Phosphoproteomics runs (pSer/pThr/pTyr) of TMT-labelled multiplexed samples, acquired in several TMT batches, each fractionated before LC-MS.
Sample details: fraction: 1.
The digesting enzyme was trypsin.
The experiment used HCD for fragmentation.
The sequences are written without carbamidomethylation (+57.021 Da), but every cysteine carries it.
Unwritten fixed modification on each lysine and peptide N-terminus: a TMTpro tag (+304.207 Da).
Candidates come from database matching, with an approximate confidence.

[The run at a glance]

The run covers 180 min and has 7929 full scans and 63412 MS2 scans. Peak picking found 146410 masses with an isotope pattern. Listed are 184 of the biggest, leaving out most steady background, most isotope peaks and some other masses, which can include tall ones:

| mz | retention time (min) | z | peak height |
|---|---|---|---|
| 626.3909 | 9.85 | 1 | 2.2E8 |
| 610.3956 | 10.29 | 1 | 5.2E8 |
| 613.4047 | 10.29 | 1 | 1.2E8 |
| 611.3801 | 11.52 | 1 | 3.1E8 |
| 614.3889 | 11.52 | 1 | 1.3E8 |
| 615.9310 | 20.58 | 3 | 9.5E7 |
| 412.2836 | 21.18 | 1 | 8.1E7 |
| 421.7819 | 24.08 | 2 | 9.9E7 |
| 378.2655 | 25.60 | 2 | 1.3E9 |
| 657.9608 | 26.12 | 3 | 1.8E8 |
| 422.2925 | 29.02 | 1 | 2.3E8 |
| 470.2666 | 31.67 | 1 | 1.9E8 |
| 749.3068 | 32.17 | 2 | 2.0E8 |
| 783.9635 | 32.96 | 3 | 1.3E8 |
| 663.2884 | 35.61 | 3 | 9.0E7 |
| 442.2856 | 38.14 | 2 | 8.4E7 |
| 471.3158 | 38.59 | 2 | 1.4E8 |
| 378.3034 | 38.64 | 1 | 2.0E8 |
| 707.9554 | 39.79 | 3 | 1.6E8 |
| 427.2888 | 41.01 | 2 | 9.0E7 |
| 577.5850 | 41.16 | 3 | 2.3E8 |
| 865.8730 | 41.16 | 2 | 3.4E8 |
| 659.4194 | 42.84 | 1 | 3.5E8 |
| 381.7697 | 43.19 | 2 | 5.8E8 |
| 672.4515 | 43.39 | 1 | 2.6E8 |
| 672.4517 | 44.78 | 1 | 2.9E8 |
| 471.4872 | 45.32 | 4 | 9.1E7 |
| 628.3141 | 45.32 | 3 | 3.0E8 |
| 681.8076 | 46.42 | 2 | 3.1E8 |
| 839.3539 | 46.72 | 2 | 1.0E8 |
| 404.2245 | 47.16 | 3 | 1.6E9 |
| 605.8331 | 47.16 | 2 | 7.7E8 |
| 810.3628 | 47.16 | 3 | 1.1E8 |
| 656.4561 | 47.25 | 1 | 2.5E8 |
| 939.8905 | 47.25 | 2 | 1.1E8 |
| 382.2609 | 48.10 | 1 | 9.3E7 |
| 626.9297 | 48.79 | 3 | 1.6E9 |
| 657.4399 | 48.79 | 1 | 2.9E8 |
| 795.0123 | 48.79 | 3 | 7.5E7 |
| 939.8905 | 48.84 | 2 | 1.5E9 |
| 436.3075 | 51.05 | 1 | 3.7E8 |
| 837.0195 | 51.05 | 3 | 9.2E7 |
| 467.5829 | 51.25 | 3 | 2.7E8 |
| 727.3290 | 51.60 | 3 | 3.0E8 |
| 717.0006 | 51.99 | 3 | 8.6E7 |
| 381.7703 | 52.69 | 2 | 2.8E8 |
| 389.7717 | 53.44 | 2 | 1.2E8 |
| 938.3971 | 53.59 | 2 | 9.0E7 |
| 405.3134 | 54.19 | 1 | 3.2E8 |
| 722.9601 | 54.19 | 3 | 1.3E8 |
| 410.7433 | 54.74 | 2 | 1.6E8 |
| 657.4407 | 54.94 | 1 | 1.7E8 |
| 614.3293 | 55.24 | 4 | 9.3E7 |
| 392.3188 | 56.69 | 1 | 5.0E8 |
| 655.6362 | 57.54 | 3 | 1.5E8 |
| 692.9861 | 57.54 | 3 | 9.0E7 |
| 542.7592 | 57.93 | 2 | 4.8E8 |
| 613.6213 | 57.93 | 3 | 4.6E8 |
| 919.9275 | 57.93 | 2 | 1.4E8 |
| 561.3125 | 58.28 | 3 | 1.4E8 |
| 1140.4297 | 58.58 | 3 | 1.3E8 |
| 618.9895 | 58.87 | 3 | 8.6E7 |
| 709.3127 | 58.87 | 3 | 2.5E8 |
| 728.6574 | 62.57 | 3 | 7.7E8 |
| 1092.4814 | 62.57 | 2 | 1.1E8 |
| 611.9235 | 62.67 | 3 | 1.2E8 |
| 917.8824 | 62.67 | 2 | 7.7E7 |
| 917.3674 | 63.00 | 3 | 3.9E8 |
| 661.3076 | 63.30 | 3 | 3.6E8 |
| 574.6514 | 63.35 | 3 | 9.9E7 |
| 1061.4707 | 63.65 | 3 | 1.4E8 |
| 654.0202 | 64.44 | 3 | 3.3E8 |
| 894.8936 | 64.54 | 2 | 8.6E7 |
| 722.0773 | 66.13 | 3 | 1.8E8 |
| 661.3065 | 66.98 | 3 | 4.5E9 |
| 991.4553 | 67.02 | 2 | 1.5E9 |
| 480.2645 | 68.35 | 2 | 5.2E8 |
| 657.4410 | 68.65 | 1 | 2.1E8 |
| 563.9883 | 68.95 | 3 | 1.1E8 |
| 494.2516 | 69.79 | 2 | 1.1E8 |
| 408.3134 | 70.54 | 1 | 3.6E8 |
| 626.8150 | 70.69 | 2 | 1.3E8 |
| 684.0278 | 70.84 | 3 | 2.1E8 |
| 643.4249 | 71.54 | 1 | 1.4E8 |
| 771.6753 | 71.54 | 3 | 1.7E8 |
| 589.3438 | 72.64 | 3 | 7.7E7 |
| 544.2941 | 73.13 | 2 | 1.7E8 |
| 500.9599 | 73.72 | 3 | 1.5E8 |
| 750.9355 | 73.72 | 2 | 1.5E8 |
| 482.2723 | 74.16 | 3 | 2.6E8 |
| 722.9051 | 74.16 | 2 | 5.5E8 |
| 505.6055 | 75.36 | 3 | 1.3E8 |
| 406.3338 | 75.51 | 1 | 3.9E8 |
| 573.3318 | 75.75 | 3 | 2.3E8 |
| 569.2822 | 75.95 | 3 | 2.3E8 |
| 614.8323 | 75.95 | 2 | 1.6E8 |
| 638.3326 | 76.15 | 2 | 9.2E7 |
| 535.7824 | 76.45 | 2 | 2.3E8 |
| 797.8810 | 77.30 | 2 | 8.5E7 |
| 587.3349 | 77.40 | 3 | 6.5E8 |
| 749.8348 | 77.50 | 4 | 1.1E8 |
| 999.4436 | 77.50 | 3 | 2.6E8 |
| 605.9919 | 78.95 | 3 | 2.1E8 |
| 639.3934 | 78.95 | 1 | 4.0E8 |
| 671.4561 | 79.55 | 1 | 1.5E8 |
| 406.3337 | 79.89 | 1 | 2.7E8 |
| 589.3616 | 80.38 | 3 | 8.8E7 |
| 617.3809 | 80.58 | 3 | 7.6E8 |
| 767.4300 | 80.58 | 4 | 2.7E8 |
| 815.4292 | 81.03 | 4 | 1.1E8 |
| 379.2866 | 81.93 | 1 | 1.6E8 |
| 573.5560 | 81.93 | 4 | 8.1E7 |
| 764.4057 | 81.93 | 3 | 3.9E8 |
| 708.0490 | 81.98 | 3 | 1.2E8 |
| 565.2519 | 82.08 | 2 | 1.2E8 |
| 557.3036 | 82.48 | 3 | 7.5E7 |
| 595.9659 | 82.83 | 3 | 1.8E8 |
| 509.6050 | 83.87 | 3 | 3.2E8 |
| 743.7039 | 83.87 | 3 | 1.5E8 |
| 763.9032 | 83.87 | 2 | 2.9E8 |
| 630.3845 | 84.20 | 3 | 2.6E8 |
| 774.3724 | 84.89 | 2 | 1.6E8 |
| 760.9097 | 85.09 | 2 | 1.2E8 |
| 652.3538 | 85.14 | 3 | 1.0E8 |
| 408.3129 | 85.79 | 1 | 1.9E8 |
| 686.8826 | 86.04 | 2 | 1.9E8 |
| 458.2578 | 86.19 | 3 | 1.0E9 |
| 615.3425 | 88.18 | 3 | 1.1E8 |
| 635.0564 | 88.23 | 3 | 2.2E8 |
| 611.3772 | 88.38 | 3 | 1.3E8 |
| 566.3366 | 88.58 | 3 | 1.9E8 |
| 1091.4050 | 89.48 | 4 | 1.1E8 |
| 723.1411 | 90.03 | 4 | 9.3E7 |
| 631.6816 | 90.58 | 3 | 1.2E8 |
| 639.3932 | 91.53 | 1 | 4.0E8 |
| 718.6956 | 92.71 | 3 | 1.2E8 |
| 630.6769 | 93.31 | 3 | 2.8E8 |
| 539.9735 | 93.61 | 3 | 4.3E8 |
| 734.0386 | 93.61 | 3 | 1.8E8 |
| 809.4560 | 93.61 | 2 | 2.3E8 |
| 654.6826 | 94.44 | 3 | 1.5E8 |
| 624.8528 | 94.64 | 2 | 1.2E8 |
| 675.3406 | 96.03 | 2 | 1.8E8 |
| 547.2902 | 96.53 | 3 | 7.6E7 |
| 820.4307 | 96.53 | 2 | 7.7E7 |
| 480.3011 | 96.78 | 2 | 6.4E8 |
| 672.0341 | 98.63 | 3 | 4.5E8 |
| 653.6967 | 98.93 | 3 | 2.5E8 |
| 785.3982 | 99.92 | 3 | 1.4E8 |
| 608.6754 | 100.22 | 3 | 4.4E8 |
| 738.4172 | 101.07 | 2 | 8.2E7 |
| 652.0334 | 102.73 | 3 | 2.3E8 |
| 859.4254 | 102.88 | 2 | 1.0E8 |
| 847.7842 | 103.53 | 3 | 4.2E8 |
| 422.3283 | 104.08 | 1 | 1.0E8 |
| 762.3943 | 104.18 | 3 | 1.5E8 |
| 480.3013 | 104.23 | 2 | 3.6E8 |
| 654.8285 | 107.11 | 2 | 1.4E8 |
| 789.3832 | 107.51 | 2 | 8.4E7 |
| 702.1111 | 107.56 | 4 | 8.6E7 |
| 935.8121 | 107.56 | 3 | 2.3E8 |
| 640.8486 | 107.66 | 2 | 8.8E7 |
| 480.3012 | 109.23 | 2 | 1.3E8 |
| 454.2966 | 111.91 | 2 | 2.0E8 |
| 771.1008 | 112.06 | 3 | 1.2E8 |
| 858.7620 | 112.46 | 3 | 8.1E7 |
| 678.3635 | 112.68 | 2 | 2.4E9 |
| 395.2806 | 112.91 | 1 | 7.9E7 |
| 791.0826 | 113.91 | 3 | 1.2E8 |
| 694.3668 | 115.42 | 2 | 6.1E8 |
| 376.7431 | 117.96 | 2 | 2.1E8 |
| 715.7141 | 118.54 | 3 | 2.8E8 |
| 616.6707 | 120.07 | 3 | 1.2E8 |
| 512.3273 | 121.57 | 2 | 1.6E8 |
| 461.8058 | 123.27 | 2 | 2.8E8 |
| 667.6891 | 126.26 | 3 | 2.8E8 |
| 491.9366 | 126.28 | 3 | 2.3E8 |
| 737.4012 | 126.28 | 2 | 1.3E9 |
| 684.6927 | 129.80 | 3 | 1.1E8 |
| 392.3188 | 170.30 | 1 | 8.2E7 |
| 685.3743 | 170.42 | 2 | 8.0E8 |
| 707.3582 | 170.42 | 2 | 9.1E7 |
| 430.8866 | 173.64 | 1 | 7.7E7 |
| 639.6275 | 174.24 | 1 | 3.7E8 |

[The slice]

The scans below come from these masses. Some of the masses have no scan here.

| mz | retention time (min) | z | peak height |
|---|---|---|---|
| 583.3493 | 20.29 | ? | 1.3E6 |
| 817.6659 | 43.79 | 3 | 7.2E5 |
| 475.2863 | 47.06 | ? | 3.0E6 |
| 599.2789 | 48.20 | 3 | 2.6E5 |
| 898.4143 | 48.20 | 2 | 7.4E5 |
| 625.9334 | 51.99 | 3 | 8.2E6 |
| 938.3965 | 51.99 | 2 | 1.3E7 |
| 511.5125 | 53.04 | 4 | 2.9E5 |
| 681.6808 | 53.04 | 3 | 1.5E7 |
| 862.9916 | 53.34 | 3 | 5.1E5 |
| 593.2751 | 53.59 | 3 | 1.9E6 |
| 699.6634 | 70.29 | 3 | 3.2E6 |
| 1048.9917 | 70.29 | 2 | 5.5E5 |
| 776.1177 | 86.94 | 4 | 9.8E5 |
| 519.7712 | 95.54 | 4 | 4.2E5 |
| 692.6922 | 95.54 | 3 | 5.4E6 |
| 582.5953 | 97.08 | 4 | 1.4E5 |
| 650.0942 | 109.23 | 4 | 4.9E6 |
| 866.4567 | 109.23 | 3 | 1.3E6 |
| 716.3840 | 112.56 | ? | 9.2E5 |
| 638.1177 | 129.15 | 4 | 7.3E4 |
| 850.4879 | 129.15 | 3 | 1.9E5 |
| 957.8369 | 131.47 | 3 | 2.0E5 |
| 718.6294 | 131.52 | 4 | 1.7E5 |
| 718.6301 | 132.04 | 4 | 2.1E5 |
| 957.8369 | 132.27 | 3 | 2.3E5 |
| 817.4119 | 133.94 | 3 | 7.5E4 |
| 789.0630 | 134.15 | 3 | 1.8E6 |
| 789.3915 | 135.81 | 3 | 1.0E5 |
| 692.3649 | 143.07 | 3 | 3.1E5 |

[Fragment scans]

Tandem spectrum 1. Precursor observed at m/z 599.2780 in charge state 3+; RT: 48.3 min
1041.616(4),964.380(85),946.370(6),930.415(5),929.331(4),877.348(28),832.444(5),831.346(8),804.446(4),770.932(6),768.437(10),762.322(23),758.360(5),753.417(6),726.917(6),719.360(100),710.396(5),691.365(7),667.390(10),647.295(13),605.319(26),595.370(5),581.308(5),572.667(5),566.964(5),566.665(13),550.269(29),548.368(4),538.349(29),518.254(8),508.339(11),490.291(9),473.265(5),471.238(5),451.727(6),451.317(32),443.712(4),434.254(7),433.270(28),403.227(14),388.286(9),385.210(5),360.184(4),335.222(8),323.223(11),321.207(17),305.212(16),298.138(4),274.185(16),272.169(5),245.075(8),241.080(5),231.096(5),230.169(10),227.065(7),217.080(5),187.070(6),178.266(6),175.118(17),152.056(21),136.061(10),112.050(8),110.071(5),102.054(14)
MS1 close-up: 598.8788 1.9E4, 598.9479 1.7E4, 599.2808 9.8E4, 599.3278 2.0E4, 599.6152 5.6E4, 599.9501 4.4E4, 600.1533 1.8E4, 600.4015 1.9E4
Sequence: QGDNISDDEDEVR (0.99)
Fragment assignments: y1 = 175.12; y2 = 274.19; y3 = 403.23; y4 = 518.25; y5 = 647.30; y6 = 762.32; y7 = 877.35; y8 = 964.38; b1 = 433.27; b2 = 490.29; b3 = 605.32; b4 = 719.36; b5 = 832.44; y8-H2O = 946.37; b2-NH3 = 473.27; a4 = 691.37; a5 = 804.45; internal DE-CO = 217.08; internal DE-H2O = 227.07; internal DE = 245.08; imm E = 102.05; tag ion = 305.21

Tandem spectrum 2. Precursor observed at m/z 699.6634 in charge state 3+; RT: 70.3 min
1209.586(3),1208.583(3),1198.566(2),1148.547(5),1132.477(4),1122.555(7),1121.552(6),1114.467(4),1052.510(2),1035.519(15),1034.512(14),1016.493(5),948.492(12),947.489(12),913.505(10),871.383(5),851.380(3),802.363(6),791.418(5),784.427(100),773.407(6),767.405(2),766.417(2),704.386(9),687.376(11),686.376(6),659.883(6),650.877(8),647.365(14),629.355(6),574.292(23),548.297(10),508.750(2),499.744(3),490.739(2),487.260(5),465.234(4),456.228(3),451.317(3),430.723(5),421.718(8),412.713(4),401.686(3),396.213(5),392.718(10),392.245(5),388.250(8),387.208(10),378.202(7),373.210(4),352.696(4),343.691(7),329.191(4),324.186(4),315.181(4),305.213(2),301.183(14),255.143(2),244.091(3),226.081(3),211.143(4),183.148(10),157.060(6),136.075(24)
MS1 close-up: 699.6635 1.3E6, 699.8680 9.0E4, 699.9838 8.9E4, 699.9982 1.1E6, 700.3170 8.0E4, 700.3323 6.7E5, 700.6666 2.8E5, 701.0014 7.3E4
Sequence: SSS[Phospho]VGSSSSYPISSAGPR (0.55); SS[Phospho]SVGSSSSYPISSAGPR (0.40)
The doubt is over which residue is modified.
Fragment assignments, assuming the first: y3 = 329.19; y5 = 487.26; y6 = 574.29; y7 = 687.38; y8 = 784.43; y8²⁺ = 392.72; y9 = 947.49; y10 = 1034.51; y11 = 1121.55; y12 = 1208.58; b1 = 392.25; b5 = 802.36; y2-NH3 = 255.14; y8-H2O = 766.42; y8-NH3 = 767.41; b3-H3PO4 = 548.30; b4-H3PO4 = 647.37; b5-H3PO4 = 704.39; b6-H3PO4 = 791.42; b6-H2O = 871.38; b9-H3PO4 = 1052.51; b9-H2O = 1132.48; internal PI-CO = 183.15; internal PI = 211.14; imm Y = 136.08; tag ion = 305.21; y9 iso1 = 948.49; y10 iso1 = 1035.52; y11 iso1 = 1122.56; y12 iso1 = 1209.59

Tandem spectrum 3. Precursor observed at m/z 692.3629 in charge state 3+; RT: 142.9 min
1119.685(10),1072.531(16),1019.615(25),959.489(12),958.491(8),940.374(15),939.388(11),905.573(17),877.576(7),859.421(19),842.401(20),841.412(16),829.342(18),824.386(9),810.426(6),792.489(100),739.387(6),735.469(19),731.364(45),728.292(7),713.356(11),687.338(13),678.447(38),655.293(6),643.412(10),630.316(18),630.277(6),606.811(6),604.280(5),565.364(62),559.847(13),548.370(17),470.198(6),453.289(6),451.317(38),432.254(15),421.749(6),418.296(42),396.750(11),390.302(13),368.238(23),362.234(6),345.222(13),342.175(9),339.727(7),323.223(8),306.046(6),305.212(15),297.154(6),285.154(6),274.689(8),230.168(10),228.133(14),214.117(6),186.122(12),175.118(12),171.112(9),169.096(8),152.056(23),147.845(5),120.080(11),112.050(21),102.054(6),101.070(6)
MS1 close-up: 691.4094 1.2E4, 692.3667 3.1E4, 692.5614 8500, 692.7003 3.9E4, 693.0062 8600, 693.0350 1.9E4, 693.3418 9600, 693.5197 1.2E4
Sequence: LFIGGLNVQTS[Phospho]ESGLR (0.75); LFIGGLNVQTSES[Phospho]GLR (0.15)
The doubt is over which residue is modified.
Fragment assignments, assuming the first: y1 = 175.12; y3 = 345.22; y4 = 432.25; y6 = 728.29; y7 = 829.34; b1 = 418.30; b2 = 565.36; b3 = 678.45; b4 = 735.47; b5 = 792.49; b6 = 905.57; b7 = 1019.62; y6-H3PO4 = 630.32; y7-H3PO4 = 731.36; y8-H3PO4 = 859.42; y8-H2O = 939.39; y8-NH3 = 940.37; y8-H2O²⁺ = 470.20; y9-H3PO4 = 958.49; y10-H3PO4 = 1072.53; a1 = 390.30; a6 = 877.58; internal IG = 171.11; internal NV-CO = 186.12; internal NV = 214.12; internal LN = 228.13; internal GLN = 285.15; internal NVQ = 342.18; imm Q = 101.07; imm E = 102.05; imm F = 120.08; tag ion = 305.21

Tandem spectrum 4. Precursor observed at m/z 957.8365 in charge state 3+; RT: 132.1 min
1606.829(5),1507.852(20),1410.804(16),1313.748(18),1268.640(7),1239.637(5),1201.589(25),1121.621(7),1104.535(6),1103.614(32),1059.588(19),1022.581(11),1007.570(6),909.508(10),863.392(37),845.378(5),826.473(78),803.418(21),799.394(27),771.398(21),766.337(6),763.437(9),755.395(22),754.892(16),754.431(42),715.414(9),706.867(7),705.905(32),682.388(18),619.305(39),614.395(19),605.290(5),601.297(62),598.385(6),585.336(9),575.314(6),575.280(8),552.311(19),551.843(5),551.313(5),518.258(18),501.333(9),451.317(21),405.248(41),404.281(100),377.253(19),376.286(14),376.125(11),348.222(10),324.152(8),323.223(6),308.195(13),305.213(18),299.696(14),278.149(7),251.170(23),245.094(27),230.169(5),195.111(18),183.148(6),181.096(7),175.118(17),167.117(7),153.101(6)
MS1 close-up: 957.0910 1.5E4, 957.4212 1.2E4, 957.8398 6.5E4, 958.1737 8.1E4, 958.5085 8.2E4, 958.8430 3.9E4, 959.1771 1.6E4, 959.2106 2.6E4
Sequence: VPPPPETPM[Oxidation]PPPLPPT[Phospho]PDQVIVR (0.99)
Fragment assignments: y1 = 175.12; y5 = 614.40; y7 = 826.47; y9 = 1104.54; y10 = 1201.59; y10²⁺ = 601.30; y13²⁺ = 754.89; y14²⁺ = 803.42; b1 = 404.28; b2 = 501.33; b3 = 598.39; b7 = 1022.58; y8-H3PO4 = 909.51; y10-H3PO4 = 1103.61; y10-H3PO4²⁺ = 552.31; y12-H3PO4 = 1313.75; y13-H3PO4 = 1410.80; y13-H3PO4²⁺ = 705.91; y14-H3PO4 = 1507.85; y14-H3PO4²⁺ = 754.43; a1 = 376.29; internal PP-CO = 167.12; internal PP = 195.11; internal PM[Oxidation] = 245.09; internal PPL = 308.20; internal PPE = 324.15; internal PPT[Phospho] = 376.13; internal PPPL = 405.25; internal PPPPE = 518.26; internal PPPPET = 619.31; tag ion = 305.21; y13²⁺ iso1 = 755.40

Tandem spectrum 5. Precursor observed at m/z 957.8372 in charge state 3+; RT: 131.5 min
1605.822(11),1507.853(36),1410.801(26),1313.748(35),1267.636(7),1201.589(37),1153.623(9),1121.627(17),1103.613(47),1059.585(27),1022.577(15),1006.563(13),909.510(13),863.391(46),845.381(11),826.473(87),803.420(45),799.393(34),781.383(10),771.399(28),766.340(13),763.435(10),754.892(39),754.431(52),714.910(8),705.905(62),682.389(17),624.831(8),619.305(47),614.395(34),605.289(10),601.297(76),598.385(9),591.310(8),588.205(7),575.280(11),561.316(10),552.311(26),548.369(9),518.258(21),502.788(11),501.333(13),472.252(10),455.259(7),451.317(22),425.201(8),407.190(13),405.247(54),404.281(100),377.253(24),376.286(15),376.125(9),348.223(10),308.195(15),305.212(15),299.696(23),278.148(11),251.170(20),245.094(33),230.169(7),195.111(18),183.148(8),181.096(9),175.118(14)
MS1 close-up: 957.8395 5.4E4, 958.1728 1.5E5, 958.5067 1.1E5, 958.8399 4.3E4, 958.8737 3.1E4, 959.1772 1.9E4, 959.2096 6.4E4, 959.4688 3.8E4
The same precursor as scan 4. Shared peaks include that scan's b7, y1, y5, y7, y10, y10²⁺, y13²⁺ and y14²⁺.
Sequence: VPPPPETPM[Oxidation]PPPLPPT[Phospho]PDQVIVR (0.99)
Fragment assignments: y1 = 175.12; y5 = 614.40; y7 = 826.47; y10 = 1201.59; y10²⁺ = 601.30; y13²⁺ = 754.89; y14 = 1605.82; y14²⁺ = 803.42; b1 = 404.28; b2 = 501.33; b3 = 598.39; b7 = 1022.58; y8-H3PO4 = 909.51; y8-H3PO4²⁺ = 455.26; y9-H3PO4 = 1006.56; y10-H3PO4 = 1103.61; y10-H3PO4²⁺ = 552.31; y12-H3PO4 = 1313.75; y13-H3PO4 = 1410.80; y13-H3PO4²⁺ = 705.91; y14-H3PO4 = 1507.85; y14-H3PO4²⁺ = 754.43; a1 = 376.29; internal PP = 195.11; internal PM[Oxidation] = 245.09; internal PPL = 308.20; internal PPT[Phospho] = 376.13; internal PPPL = 405.25; internal PPET = 425.20; internal PPPPE = 518.26; internal PPT[Phospho]PD = 588.21; internal PPPPET = 619.31; tag ion = 305.21

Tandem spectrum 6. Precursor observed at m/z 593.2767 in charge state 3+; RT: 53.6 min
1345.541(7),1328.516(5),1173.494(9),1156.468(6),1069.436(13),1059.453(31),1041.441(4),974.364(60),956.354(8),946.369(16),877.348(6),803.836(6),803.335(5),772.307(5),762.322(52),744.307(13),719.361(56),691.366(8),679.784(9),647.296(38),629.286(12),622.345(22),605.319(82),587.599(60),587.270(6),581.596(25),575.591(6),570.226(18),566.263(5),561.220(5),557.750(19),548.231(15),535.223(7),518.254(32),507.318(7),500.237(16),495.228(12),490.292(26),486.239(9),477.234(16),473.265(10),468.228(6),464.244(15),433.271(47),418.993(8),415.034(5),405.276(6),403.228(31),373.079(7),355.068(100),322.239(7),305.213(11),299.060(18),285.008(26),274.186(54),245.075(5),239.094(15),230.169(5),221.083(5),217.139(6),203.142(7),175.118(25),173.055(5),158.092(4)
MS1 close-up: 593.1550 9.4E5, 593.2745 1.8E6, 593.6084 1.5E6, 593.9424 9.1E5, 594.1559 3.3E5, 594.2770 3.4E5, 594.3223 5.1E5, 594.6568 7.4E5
Relative to scan 1, this peptide measures about 18.00 Da lighter. Recurring here: that scan's b4, y1, y2, y3, y4, y5, y6 and y7. Shifted by that mass: scan 1's y8 to 946.37.
Sequence: QGDNIS[Dehydrated]DDEDEVR (0.90)
Fragment assignments: y1 = 175.12; y2 = 274.19; y3 = 403.23; y4 = 518.25; y5 = 647.30; y6 = 762.32; y7 = 877.35; y8 = 946.37; y9 = 1059.45; y10 = 1173.49; y12 = 1345.54; b1 = 433.27; b2 = 490.29; b3 = 605.32; b4 = 719.36; y1-NH3 = 158.09; y5-H2O = 629.29; y6-H2O = 744.31; y9-H2O = 1041.44; y10-NH3 = 1156.47; y12-NH3 = 1328.52; b2-NH3 = 473.27; a1 = 405.28; a4 = 691.37; parent-H2O³⁺ = 587.27; parent-NH3³⁺ = 587.60; internal GD = 173.06; internal DE = 245.08; tag ion = 305.21

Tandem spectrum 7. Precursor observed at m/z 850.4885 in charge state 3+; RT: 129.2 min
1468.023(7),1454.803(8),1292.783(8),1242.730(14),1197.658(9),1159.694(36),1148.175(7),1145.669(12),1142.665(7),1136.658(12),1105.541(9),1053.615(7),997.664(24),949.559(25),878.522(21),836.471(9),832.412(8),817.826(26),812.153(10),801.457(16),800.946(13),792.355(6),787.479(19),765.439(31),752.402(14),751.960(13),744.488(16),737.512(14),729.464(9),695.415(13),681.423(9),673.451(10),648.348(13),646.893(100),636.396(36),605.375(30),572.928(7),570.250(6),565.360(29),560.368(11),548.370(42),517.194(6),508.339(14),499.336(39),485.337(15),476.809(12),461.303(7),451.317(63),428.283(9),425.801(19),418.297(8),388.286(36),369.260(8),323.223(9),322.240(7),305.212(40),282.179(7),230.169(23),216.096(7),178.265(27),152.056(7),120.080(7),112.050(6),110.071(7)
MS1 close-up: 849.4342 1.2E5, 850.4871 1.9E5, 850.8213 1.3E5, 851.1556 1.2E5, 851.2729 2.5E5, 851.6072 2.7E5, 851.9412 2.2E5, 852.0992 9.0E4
Sequence: KLFPDT[Phospho]PLALEANK (0.99)
Fragment assignments: y1 = 451.32; y2 = 565.36; y3 = 636.40; y4 = 765.44; y5 = 878.52; y6 = 949.56; y8 = 1159.69; b1 = 737.51; b1²⁺ = 369.26; b2²⁺ = 425.80; b3 = 997.66; b3²⁺ = 499.34; b5²⁺ = 605.38; b8²⁺ = 800.95; b9²⁺ = 836.47; y8-NH3 = 1142.67; y9-H3PO4 = 1242.73; y11-H3PO4 = 1454.80; b6-H3PO4 = 1292.78; b6-H3PO4²⁺ = 646.89; b7-H3PO4²⁺ = 695.42; b8-H3PO4²⁺ = 751.96; b9-H3PO4²⁺ = 787.48; parent-H3PO4³⁺ = 817.83; internal PLA = 282.18; imm F = 120.08; tag ion = 305.21

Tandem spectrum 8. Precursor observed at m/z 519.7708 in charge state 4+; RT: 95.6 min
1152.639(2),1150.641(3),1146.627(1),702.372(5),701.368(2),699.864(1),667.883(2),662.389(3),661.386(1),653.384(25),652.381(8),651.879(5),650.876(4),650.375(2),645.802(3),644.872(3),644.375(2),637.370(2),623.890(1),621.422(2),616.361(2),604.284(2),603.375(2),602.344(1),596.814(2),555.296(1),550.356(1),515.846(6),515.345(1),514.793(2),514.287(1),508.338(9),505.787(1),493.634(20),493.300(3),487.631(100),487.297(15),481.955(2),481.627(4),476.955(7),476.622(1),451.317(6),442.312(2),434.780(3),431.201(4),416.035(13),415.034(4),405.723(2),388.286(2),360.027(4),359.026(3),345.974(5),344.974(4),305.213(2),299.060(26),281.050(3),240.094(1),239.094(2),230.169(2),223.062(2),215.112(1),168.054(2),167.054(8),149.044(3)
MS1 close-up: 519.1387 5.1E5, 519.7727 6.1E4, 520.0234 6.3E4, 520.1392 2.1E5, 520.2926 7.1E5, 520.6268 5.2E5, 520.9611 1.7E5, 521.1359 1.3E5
Sequence: IS[Phospho]DAHLADTM[Oxidation]IGK (0.60); something else (0.40)
Fragment assignments: y1 = 451.32; y2 = 508.34; y3 = 621.42; b8²⁺ = 604.28; y8-H2O = 1150.64; b3-H3PO4 = 602.34; b5-H3PO4²⁺ = 405.72; b8-H3PO4²⁺ = 555.30; b9-H2O²⁺ = 645.80; tag ion = 305.21

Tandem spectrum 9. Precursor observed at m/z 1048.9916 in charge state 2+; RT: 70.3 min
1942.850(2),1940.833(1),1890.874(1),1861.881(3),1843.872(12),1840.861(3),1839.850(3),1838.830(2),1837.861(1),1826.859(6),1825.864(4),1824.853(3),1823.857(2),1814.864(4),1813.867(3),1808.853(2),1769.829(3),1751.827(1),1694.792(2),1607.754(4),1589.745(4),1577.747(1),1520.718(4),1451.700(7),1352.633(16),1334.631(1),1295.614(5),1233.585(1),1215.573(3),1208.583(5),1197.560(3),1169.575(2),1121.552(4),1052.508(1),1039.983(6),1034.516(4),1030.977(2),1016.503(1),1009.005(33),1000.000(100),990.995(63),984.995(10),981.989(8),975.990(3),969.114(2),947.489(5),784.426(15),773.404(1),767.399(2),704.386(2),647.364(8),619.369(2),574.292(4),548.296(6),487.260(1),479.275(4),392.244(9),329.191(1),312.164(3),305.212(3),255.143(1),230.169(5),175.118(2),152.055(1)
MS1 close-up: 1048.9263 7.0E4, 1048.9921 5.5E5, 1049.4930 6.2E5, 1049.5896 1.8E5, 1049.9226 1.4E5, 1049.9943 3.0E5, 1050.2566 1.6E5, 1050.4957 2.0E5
Sequence: SSS[Phospho]VGSSSSYPISSAGPR (0.99)
Fragment assignments: y1 = 175.12; y3 = 329.19; y5 = 487.26; y6 = 574.29; y8 = 784.43; y9 = 947.49; y10 = 1034.52; y11 = 1121.55; y12 = 1208.58; y13 = 1295.61; y14 = 1352.63; y15 = 1451.70; b1 = 392.24; b2 = 479.28; y2-NH3 = 255.14; y3-NH3 = 312.16; y8-NH3 = 767.40; y10-H2O = 1016.50; y14-H2O = 1334.63; y16-H3PO4 = 1520.72; y17-H3PO4 = 1607.75; b3-H3PO4 = 548.30; b4-H3PO4 = 647.36; b5-H3PO4 = 704.39; b9-H3PO4 = 1052.51; b10-H3PO4 = 1215.57; parent-H3PO4²⁺ = 1000.00; parent-H2O²⁺ = 1039.98; tag ion = 305.21

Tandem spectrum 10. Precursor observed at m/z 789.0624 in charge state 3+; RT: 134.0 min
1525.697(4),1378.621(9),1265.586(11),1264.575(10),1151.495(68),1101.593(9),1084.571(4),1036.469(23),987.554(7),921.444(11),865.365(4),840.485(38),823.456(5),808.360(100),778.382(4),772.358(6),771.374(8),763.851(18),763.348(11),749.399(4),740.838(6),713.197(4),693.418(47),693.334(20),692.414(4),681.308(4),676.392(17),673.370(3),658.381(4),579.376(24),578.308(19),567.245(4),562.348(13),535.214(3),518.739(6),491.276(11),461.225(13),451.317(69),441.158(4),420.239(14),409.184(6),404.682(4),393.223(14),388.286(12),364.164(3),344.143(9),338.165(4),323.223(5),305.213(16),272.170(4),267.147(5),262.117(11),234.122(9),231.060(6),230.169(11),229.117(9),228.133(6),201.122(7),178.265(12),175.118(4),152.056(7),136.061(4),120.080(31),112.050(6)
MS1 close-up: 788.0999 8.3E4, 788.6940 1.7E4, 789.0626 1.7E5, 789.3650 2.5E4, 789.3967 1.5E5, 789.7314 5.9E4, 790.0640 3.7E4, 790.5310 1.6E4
Sequence: DASDDLDDLNFFNQK (0.99)
Fragment assignments: y1 = 451.32; y2 = 579.38; y3 = 693.42; y4 = 840.49; y5 = 987.55; y6 = 1101.59; b1 = 420.24; b2 = 491.28; b3 = 578.31; b4 = 693.33; b5 = 808.36; b6 = 921.44; b7 = 1036.47; b8 = 1151.50; b9 = 1264.58; b10 = 1378.62; b11 = 1525.70; y2-NH3 = 562.35; y3-NH3 = 676.39; y4-NH3 = 823.46; y6-NH3 = 1084.57; internal DL-CO = 201.12; internal LN = 228.13; internal DL = 229.12; internal DD = 231.06; internal NF-CO = 234.12; internal NF = 262.12; internal DDL = 344.14; internal NFF = 409.18; imm F = 120.08; tag ion = 305.21; b9 iso1 = 1265.59

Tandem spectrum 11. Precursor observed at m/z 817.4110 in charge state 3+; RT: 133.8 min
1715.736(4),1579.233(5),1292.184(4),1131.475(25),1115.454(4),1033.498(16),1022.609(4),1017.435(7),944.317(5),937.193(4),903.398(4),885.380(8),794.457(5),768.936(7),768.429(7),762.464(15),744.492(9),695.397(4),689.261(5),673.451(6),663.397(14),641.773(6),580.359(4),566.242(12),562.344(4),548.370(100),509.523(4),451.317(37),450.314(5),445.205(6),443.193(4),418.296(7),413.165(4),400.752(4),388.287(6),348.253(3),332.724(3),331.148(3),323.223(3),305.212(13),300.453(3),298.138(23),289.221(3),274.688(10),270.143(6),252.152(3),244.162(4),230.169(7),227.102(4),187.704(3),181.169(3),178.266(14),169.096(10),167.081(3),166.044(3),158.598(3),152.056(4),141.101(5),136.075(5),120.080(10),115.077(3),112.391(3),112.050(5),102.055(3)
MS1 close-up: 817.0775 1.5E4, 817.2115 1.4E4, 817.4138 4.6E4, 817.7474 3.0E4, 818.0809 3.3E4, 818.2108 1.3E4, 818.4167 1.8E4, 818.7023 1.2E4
Sequence: S[Phospho]GCTINNPAEFIVDPK (0.90); SGCT[Phospho]INNPAEFIVDPK (0.05)
The doubt is over which residue is modified.
Fragment assignments, assuming the first: y1 = 451.32; y2 = 548.37; y2²⁺ = 274.69; y3 = 663.40; y4 = 762.46; y6 = 1022.61; b3 = 689.26; b5 = 903.40; b6 = 1017.44; b7 = 1131.48; b5-H2O = 885.38; b7-H3PO4 = 1033.50; internal PA-CO = 141.10; internal PA = 169.10; internal PAE = 298.14; internal PAEF = 445.21; imm E = 102.06; imm F = 120.08; tag ion = 305.21

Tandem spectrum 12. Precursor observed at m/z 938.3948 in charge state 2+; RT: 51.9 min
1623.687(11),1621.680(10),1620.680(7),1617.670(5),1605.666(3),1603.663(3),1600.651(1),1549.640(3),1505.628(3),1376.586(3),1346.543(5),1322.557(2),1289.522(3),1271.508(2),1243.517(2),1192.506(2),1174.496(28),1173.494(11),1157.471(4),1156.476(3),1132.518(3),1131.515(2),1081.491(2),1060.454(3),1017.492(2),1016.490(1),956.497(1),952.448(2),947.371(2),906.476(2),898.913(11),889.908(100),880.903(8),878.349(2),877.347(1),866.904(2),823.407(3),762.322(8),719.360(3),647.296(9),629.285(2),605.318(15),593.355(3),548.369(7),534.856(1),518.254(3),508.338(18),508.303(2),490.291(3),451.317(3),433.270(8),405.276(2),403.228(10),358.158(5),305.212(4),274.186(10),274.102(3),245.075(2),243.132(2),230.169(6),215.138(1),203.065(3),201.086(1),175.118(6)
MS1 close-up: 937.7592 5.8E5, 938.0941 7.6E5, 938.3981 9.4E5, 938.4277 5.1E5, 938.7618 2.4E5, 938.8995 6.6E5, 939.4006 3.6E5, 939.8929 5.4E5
Relative to scan 1, this peptide measures about 79.96 Da heavier. Shared peaks include scan 1's b4, y1, y2, y3, y4, y5, y6 and y7.
Sequence: QGDNIS[Phospho]DDEDEVR (0.99)
Fragment assignments: y1 = 175.12; y2 = 274.19; y3 = 403.23; y4 = 518.25; y5 = 647.30; y6 = 762.32; y7 = 877.35; b1 = 433.27; b2 = 490.29; b3 = 605.32; b4 = 719.36; y5-H2O = 629.29; y10-H3PO4 = 1173.49; b7-H3PO4 = 1016.49; b8-H3PO4 = 1131.52; a1 = 405.28; tag ion = 305.21; b7-H3PO4 iso1 = 1017.49; b8-H3PO4 iso1 = 1132.52

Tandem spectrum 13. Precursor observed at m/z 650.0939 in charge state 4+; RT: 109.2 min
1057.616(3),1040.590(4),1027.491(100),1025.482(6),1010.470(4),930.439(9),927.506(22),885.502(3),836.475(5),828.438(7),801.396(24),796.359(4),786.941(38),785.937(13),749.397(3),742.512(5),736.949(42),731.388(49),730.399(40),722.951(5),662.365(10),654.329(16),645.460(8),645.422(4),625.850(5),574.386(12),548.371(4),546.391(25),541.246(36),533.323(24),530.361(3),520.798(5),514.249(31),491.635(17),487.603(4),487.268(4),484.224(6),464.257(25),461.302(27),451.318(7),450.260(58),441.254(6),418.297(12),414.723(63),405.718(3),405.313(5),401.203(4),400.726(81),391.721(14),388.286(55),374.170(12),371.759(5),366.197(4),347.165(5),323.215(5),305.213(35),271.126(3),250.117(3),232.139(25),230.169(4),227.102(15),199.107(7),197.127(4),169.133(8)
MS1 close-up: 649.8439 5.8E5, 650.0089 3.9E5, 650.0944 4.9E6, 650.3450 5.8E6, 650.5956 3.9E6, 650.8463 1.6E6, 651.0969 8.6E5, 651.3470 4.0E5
Sequence: LDES[Phospho]PVLKPEFIGHDGR (0.95)
Fragment assignments: y2 = 232.14; y3 = 347.17; y4 = 484.22; y5 = 541.25; y5²⁺ = 271.13; y6 = 654.33; y7 = 801.40; y7²⁺ = 401.20; y8 = 930.44; y9 = 1027.49; y9²⁺ = 514.25; y10²⁺ = 730.40; y10³⁺ = 487.27; y11²⁺ = 786.94; y12²⁺ = 836.48; b1 = 418.30; b2 = 533.32; b3 = 662.37; b6 = 1025.48; b8²⁺ = 785.94; y9-NH3 = 1010.47; b4-H3PO4 = 731.39; b5-H3PO4 = 828.44; b6-H3PO4 = 927.51; b7-H3PO4 = 1040.59; b8-H3PO4²⁺ = 736.95; internal PV-CO = 169.13; internal PV = 197.13; internal PE-CO = 199.11; internal PE = 227.10; internal PEF = 374.17; internal KP = 530.36; internal LK = 546.39; internal VLK = 645.46; internal PVLK = 742.51; tag ion = 305.21; y10³⁺ iso1 = 487.60

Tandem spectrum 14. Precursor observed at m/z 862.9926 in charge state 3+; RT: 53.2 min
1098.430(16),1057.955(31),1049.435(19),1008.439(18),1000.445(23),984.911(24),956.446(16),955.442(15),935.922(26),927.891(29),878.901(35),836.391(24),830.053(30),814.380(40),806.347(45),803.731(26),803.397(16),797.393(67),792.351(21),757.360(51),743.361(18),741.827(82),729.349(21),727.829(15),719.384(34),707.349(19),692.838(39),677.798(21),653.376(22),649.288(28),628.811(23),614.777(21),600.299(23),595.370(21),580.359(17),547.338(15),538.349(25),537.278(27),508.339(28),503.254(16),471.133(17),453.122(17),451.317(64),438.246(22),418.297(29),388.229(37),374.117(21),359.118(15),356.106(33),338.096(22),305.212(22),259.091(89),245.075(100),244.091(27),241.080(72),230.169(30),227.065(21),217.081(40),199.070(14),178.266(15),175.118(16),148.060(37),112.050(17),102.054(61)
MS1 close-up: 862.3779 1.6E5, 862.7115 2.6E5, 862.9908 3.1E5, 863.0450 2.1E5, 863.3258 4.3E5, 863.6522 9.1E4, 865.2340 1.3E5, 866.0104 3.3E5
Sequence: LEGDRS[Phospho]EGS[Phospho]GQENENEDEE (0.95)
Fragment assignments: y1 = 148.06; b1 = 418.30; b2 = 547.34; b4 = 719.38; b5²⁺ = 438.25; b8²⁺ = 614.78; b16²⁺ = 1098.43; y2-H2O = 259.09; y3-H2O = 374.12; b7-H3PO4²⁺ = 537.28; b9-H3PO4²⁺ = 649.29; b10-H3PO4²⁺ = 677.80; b11-H3PO4²⁺ = 741.83; b12-H3PO4²⁺ = 806.35; b14-H3PO4²⁺ = 927.89; b15-H3PO4²⁺ = 984.91; b16-H3PO4²⁺ = 1049.44; internal NED = 359.12; imm E = 102.05; tag ion = 305.21

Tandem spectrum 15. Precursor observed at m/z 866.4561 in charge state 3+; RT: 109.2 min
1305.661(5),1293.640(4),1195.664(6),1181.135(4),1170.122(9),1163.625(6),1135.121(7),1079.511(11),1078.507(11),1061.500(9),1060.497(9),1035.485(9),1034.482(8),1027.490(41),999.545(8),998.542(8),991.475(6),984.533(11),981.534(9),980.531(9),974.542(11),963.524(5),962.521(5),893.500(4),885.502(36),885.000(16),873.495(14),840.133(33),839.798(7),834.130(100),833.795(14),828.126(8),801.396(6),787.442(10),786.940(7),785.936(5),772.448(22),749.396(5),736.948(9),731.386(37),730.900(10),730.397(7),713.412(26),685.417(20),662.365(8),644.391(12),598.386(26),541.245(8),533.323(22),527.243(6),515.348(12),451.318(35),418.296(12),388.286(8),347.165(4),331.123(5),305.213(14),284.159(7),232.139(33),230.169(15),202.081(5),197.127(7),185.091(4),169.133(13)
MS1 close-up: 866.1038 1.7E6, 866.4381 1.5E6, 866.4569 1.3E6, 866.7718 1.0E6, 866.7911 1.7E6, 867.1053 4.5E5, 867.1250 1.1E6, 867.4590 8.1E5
Same neutral mass as scan 13, in a different charge state and at about the same time. Recurring here: that scan's b8²⁺, y2, y3, y5, y7, y9, y10²⁺ and y11²⁺.
Sequence: LDES[Phospho]PVLKPEFIGHDGR (0.98)
Fragment assignments: y2 = 232.14; y3 = 347.17; y5 = 541.25; y7 = 801.40; y9 = 1027.49; y10²⁺ = 730.40; y11²⁺ = 786.94; y13²⁺ = 885.00; b1 = 418.30; b2 = 533.32; b3 = 662.37; b8²⁺ = 785.94; b4-H3PO4 = 731.39; b8-H3PO4²⁺ = 736.95; parent-H3PO4³⁺ = 833.80; tag ion = 305.21; y10²⁺ iso1 = 730.90; y11²⁺ iso1 = 787.44

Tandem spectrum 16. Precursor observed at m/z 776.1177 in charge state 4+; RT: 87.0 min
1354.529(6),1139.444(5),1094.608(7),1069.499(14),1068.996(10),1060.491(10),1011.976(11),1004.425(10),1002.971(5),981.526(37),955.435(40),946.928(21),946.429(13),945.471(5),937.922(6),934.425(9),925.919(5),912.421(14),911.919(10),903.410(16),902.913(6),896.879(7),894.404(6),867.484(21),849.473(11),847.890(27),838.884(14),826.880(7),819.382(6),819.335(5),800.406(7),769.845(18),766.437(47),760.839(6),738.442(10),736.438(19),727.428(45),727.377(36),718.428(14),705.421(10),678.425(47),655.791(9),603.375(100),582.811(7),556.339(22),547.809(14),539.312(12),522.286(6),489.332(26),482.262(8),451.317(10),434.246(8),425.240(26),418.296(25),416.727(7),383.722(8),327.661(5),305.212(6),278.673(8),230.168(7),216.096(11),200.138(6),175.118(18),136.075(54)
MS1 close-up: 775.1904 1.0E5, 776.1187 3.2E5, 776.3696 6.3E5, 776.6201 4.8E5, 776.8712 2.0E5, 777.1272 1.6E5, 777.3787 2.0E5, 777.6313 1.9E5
Sequence: LANYTNLSQGVVEHEEDEDS[Phospho]RRR (0.90)
Fragment assignments: y1 = 175.12; y4²⁺ = 327.66; y14²⁺ = 896.88; y16²⁺ = 1004.43; b1 = 418.30; b2 = 489.33; b3 = 603.38; b4 = 766.44; b5 = 867.48; b6 = 981.53; b7 = 1094.61; y4-H3PO4 = 556.34; y4-H3PO4²⁺ = 278.67; y6-H3PO4 = 800.41; y10-H3PO4²⁺ = 655.79; y12-H3PO4²⁺ = 769.85; y13-H3PO4²⁺ = 819.38; y14-H3PO4²⁺ = 847.89; y15-H3PO4²⁺ = 911.92; y16-H3PO4²⁺ = 955.44; y17-H3PO4²⁺ = 1011.98; y18-H3PO4²⁺ = 1069.00; b5-H2O = 849.47; a4 = 738.44; internal TN = 216.10; imm Y = 136.08; tag ion = 305.21; y15-H3PO4²⁺ iso1 = 912.42; y18-H3PO4²⁺ iso1 = 1069.50

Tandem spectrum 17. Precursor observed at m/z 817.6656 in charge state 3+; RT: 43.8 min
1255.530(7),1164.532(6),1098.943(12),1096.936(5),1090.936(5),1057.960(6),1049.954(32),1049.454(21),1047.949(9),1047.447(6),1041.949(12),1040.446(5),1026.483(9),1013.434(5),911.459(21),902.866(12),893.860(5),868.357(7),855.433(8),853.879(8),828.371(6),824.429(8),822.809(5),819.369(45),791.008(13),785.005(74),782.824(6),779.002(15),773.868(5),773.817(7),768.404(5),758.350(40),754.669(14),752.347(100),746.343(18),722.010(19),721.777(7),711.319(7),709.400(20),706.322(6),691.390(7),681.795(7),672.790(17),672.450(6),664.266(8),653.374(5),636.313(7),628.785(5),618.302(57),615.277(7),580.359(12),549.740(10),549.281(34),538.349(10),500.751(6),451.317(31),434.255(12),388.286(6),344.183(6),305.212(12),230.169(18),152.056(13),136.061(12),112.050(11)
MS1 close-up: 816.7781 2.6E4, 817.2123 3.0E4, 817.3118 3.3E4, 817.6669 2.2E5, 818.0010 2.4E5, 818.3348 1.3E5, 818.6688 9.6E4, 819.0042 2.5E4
Sequence: EDS[Phospho]PERCS[Phospho]DSDEEK (0.99)
Fragment assignments: y1 = 451.32; y2 = 580.36; y3 = 709.40; y4 = 824.43; y5 = 911.46; y6 = 1026.48; y11²⁺ = 868.36; b1 = 434.26; b2 = 549.28; b6²⁺ = 549.74; y3-H2O = 691.39; y8-H3PO4 = 1255.53; y9-H3PO4²⁺ = 706.32; y11-H3PO4²⁺ = 819.37; y12-H3PO4²⁺ = 902.87; b3-H3PO4 = 618.30; b6-H3PO4²⁺ = 500.75; b8-H3PO4²⁺ = 664.27; b9-H3PO4²⁺ = 721.78; b11-H3PO4²⁺ = 822.81; parent-H3PO4³⁺ = 785.01; tag ion = 305.21

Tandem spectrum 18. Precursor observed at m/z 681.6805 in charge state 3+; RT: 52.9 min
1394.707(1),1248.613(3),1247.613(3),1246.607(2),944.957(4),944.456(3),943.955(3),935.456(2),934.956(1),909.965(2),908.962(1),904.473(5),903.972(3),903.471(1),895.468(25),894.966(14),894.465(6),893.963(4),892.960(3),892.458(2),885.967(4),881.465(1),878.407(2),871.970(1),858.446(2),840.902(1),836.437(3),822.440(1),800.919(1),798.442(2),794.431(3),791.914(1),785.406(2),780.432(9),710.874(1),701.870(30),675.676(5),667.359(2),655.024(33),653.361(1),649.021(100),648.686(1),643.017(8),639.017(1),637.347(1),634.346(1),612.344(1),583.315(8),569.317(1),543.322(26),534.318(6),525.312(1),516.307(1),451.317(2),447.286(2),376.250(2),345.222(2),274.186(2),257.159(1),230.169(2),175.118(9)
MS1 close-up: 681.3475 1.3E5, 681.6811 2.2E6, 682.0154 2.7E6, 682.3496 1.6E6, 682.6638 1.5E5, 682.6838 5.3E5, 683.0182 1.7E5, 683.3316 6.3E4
Sequence: AASPYSQRPAS[Phospho]PTAVR (0.99)
Fragment assignments: y1 = 175.12; y2 = 274.19; y3 = 345.22; y5 = 543.32; y8 = 878.41; b1 = 376.25; b2 = 447.29; b3 = 534.32; b5 = 794.43; b6 = 881.47; b8²⁺ = 583.32; b10²⁺ = 667.36; b15²⁺ = 934.96; y2-NH3 = 257.16; y5-H2O = 525.31; y6-H3PO4 = 612.34; y8-H3PO4 = 780.43; y15-H3PO4²⁺ = 785.41; b3-H2O = 516.31; b11-H3PO4²⁺ = 701.87; b13-H3PO4²⁺ = 800.92; b13-H2O²⁺ = 840.90; b14-H3PO4²⁺ = 836.44; b15-H3PO4²⁺ = 885.97; parent-H3PO4³⁺ = 649.02; parent-H2O³⁺ = 675.68; b15²⁺ iso1 = 935.46

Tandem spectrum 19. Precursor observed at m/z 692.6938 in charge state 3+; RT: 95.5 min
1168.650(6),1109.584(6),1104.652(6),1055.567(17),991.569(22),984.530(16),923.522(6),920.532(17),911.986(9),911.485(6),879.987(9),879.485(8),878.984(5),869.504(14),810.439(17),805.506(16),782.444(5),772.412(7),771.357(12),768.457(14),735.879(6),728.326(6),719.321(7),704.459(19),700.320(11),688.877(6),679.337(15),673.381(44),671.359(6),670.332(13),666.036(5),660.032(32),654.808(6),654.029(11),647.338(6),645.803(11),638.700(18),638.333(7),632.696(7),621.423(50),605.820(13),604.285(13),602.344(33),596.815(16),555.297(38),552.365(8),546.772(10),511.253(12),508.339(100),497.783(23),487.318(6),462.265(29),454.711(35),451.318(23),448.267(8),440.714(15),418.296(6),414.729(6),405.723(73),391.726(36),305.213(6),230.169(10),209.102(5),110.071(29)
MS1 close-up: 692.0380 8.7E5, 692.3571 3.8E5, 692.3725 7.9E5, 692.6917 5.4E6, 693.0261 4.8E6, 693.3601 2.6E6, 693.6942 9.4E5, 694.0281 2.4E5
Sequence: IS[Phospho]DAHLADTM[Oxidation]IGK (0.98)
Fragment assignments: y1 = 451.32; y2 = 508.34; y3 = 621.42; y4 = 768.46; y5 = 869.50; y6 = 984.53; y7 = 1055.57; y8 = 1168.65; y10²⁺ = 688.88; b1 = 418.30; b3 = 700.32; b4 = 771.36; b5²⁺ = 454.71; b6²⁺ = 511.25; b7²⁺ = 546.77; b8²⁺ = 604.29; b9²⁺ = 654.81; b10²⁺ = 728.33; y4-CH4SO = 704.46; y5-CH4SO = 805.51; y6-CH4SO = 920.53; y7-CH4SO = 991.57; y8-CH4SO = 1104.65; b2-H3PO4 = 487.32; b3-H3PO4 = 602.34; b4-H3PO4 = 673.38; b5-H3PO4 = 810.44; b5-H3PO4²⁺ = 405.72; b6-H3PO4 = 923.52; b6-H3PO4²⁺ = 462.27; b7-H3PO4²⁺ = 497.78; b8-H3PO4 = 1109.58; b8-H3PO4²⁺ = 555.30; b9-H3PO4²⁺ = 605.82; b9-H2O²⁺ = 645.80; b10-H3PO4²⁺ = 679.34; b10-H2O²⁺ = 719.32; b11-H3PO4²⁺ = 735.88; parent-H3PO4³⁺ = 660.03; parent-CH4SO³⁺ = 671.36; internal AH = 209.10; imm H = 110.07; tag ion = 305.21

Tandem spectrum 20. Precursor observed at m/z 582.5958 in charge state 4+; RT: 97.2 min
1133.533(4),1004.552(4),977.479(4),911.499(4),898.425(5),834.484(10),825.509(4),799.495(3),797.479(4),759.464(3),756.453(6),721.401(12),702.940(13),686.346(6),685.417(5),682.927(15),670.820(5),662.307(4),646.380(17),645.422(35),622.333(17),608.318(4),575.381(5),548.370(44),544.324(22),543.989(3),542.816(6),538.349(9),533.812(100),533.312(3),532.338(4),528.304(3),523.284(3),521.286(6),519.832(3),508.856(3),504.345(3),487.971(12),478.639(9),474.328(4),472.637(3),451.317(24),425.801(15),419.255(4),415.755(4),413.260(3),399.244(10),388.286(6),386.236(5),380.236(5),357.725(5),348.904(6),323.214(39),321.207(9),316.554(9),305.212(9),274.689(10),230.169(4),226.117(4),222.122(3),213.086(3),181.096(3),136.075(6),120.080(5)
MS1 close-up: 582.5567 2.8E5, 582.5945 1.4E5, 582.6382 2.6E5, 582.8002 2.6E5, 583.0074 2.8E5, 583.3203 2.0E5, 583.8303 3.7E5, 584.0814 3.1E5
Sequence: NLNIAAAKPT[Phospho]PPK (0.99)
Fragment assignments: y1 = 451.32; y2 = 548.37; y2²⁺ = 274.69; y3 = 645.42; y3²⁺ = 323.21; b1 = 419.26; b2 = 532.34; b3 = 646.38; b4 = 759.46; b8²⁺ = 702.94; y5-H3PO4 = 825.51; y5-H3PO4²⁺ = 413.26; a2 = 504.35; internal AAK = 575.38; tag ion = 305.21

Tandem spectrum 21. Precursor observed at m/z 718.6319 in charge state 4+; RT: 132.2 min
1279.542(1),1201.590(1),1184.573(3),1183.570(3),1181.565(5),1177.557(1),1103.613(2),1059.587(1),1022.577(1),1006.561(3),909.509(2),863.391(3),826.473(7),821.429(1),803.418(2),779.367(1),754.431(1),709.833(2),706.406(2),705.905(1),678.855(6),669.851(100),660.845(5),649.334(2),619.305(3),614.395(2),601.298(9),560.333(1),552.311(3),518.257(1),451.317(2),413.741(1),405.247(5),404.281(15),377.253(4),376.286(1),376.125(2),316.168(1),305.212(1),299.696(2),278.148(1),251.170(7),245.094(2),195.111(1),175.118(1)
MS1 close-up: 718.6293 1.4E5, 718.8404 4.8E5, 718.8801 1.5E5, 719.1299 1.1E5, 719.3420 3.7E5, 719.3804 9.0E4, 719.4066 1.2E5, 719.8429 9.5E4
Same neutral mass as scan 5, in a different charge state. The peaks in common include that scan's b1, b7, y1, y5, y7, y10, y10²⁺ and y14²⁺.
Sequence: VPPPPETPM[Oxidation]PPPLPPT[Phospho]PDQVIVR (0.90)
Fragment assignments: y1 = 175.12; y5 = 614.40; y7 = 826.47; y7²⁺ = 413.74; y10 = 1201.59; y10²⁺ = 601.30; y14²⁺ = 803.42; b1 = 404.28; b7 = 1022.58; y8-H3PO4 = 909.51; y9-H3PO4 = 1006.56; y10-H3PO4 = 1103.61; y10-H2O = 1183.57; y10-NH3 = 1184.57; y10-H3PO4²⁺ = 552.31; y13-H3PO4²⁺ = 705.91; y14-H3PO4²⁺ = 754.43; a1 = 376.29; internal PPT[Phospho] = 376.13; internal PPPL = 405.25; internal PPPPE = 518.26; internal PPPPET = 619.31; internal PM[Oxidation]PPPL = 649.33; tag ion = 305.21; y13-H3PO4²⁺ iso1 = 706.41

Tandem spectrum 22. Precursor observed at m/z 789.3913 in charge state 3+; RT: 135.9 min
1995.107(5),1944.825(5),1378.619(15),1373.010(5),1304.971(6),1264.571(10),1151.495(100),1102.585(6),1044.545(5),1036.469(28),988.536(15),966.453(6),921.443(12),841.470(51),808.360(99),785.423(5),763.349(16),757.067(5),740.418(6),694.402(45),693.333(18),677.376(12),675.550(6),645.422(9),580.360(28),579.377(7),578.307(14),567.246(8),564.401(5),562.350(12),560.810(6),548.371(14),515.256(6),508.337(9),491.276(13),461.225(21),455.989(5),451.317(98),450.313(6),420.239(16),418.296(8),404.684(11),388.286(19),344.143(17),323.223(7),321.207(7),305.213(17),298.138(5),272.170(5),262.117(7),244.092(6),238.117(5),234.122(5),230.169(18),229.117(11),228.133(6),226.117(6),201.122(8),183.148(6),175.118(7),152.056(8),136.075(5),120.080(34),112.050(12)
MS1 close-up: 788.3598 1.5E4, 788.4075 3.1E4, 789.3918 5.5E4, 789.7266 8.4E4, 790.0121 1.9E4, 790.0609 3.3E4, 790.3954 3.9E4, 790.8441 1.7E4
Compared with scan 10, this peptide measures about 0.99 Da heavier. The peaks in common include scan 10's b4, b5, b6, b7, b8, b9, b10 and y1. Shifted by that mass: scan 10's y2 to 580.36, y3 to 694.40, y4 to 841.47, y5 to 988.54, y6 to 1102.59.
Sequence: DASDDLDDLNFFNQ[Deamidated]K (0.95)
Fragment assignments: y1 = 451.32; y2 = 580.36; y3 = 694.40; y4 = 841.47; y5 = 988.54; y6 = 1102.59; b1 = 420.24; b2 = 491.28; b3 = 578.31; b4 = 693.33; b5 = 808.36; b6 = 921.44; b7 = 1036.47; b8 = 1151.50; b9 = 1264.57; b10 = 1378.62; y2-H2O = 562.35; y3-NH3 = 677.38; internal DL-CO = 201.12; internal LN = 228.13; internal DL = 229.12; internal NF-CO = 234.12; internal NQ[Deamidated] = 244.09; internal NF = 262.12; internal DDL = 344.14; imm F = 120.08; tag ion = 305.21

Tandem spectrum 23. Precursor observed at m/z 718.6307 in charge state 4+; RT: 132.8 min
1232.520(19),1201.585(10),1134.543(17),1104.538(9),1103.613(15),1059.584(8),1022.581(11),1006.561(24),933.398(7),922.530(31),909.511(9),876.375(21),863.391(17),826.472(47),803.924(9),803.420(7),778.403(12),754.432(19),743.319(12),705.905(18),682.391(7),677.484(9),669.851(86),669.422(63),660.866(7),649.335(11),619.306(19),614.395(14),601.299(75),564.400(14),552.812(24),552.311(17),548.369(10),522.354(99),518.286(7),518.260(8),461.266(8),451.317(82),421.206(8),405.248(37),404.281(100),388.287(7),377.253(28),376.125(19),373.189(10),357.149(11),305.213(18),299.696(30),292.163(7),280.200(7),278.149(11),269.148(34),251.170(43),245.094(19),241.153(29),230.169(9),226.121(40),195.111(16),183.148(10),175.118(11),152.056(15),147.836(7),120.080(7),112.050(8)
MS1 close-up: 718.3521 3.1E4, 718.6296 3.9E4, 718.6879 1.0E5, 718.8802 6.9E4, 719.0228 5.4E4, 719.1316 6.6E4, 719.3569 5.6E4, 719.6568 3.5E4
The same neutral mass as scan 5, at another charge. The peaks in common include scan 5's b1, b7, y1, y5, y7, y10, y10²⁺ and y14²⁺.
Sequence: VPPPPETPM[Oxidation]PPPLPPT[Phospho]PDQVIVR (0.90)
Fragment assignments: y1 = 175.12; y5 = 614.40; y7 = 826.47; y9 = 1104.54; y10 = 1201.59; y10²⁺ = 601.30; y14²⁺ = 803.42; b1 = 404.28; b7 = 1022.58; y8-H3PO4 = 909.51; y9-H3PO4 = 1006.56; y10-H3PO4 = 1103.61; y10-H3PO4²⁺ = 552.31; y13-H3PO4²⁺ = 705.91; y14-H3PO4²⁺ = 754.43; internal PPP = 292.16; internal PPT[Phospho] = 376.13; internal PPPL = 405.25; internal PPPE = 421.21; internal PPPPE = 518.26; internal PPPPET = 619.31; internal PM[Oxidation]PPPL = 649.34; tag ion = 305.21; y14²⁺ iso1 = 803.92

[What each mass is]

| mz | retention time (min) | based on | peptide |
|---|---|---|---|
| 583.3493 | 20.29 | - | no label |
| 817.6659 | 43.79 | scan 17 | EDS[Phospho]PERCS[Phospho]DSDEEK |
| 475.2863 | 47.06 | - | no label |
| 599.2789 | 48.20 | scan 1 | QGDNISDDEDEVR |
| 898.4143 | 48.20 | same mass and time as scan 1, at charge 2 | QGDNISDDEDEVR |
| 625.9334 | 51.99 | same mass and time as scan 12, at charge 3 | QGDNIS[Phospho]DDEDEVR |
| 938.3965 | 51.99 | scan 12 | QGDNIS[Phospho]DDEDEVR |
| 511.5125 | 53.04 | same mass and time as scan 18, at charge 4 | AASPYSQRPAS[Phospho]PTAVR |
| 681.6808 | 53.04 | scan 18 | AASPYSQRPAS[Phospho]PTAVR |
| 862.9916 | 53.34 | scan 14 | LEGDRS[Phospho]EGS[Phospho]GQENENEDEE |
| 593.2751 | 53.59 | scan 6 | QGDNIS[Dehydrated]DDEDEVR |
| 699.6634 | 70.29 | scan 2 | SSS[Phospho]VGSSSSYPISSAGPR (site uncertain) |
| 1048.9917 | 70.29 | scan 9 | SSS[Phospho]VGSSSSYPISSAGPR |
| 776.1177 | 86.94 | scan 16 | LANYTNLSQGVVEHEEDEDS[Phospho]RRR |
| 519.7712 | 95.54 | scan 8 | IS[Phospho]DAHLADTM[Oxidation]IGK (uncertain) |
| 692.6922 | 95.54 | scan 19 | IS[Phospho]DAHLADTM[Oxidation]IGK |
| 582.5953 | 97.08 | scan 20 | NLNIAAAKPT[Phospho]PPK |
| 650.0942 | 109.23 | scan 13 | LDES[Phospho]PVLKPEFIGHDGR |
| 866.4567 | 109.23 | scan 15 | LDES[Phospho]PVLKPEFIGHDGR |
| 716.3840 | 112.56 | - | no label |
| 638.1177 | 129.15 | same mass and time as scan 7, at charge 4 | KLFPDT[Phospho]PLALEANK |
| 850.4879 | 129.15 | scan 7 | KLFPDT[Phospho]PLALEANK |
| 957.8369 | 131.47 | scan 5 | VPPPPETPM[Oxidation]PPPLPPT[Phospho]PDQVIVR |
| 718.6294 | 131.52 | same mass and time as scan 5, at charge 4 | VPPPPETPM[Oxidation]PPPLPPT[Phospho]PDQVIVR |
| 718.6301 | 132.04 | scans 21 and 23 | VPPPPETPM[Oxidation]PPPLPPT[Phospho]PDQVIVR |
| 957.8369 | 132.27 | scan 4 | VPPPPETPM[Oxidation]PPPLPPT[Phospho]PDQVIVR |
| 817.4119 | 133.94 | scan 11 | S[Phospho]GCTINNPAEFIVDPK (site uncertain) |
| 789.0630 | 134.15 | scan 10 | DASDDLDDLNFFNQK |
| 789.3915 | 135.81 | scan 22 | DASDDLDDLNFFNQ[Deamidated]K |
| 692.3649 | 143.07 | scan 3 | LFIGGLNVQTS[Phospho]ESGLR (site uncertain) |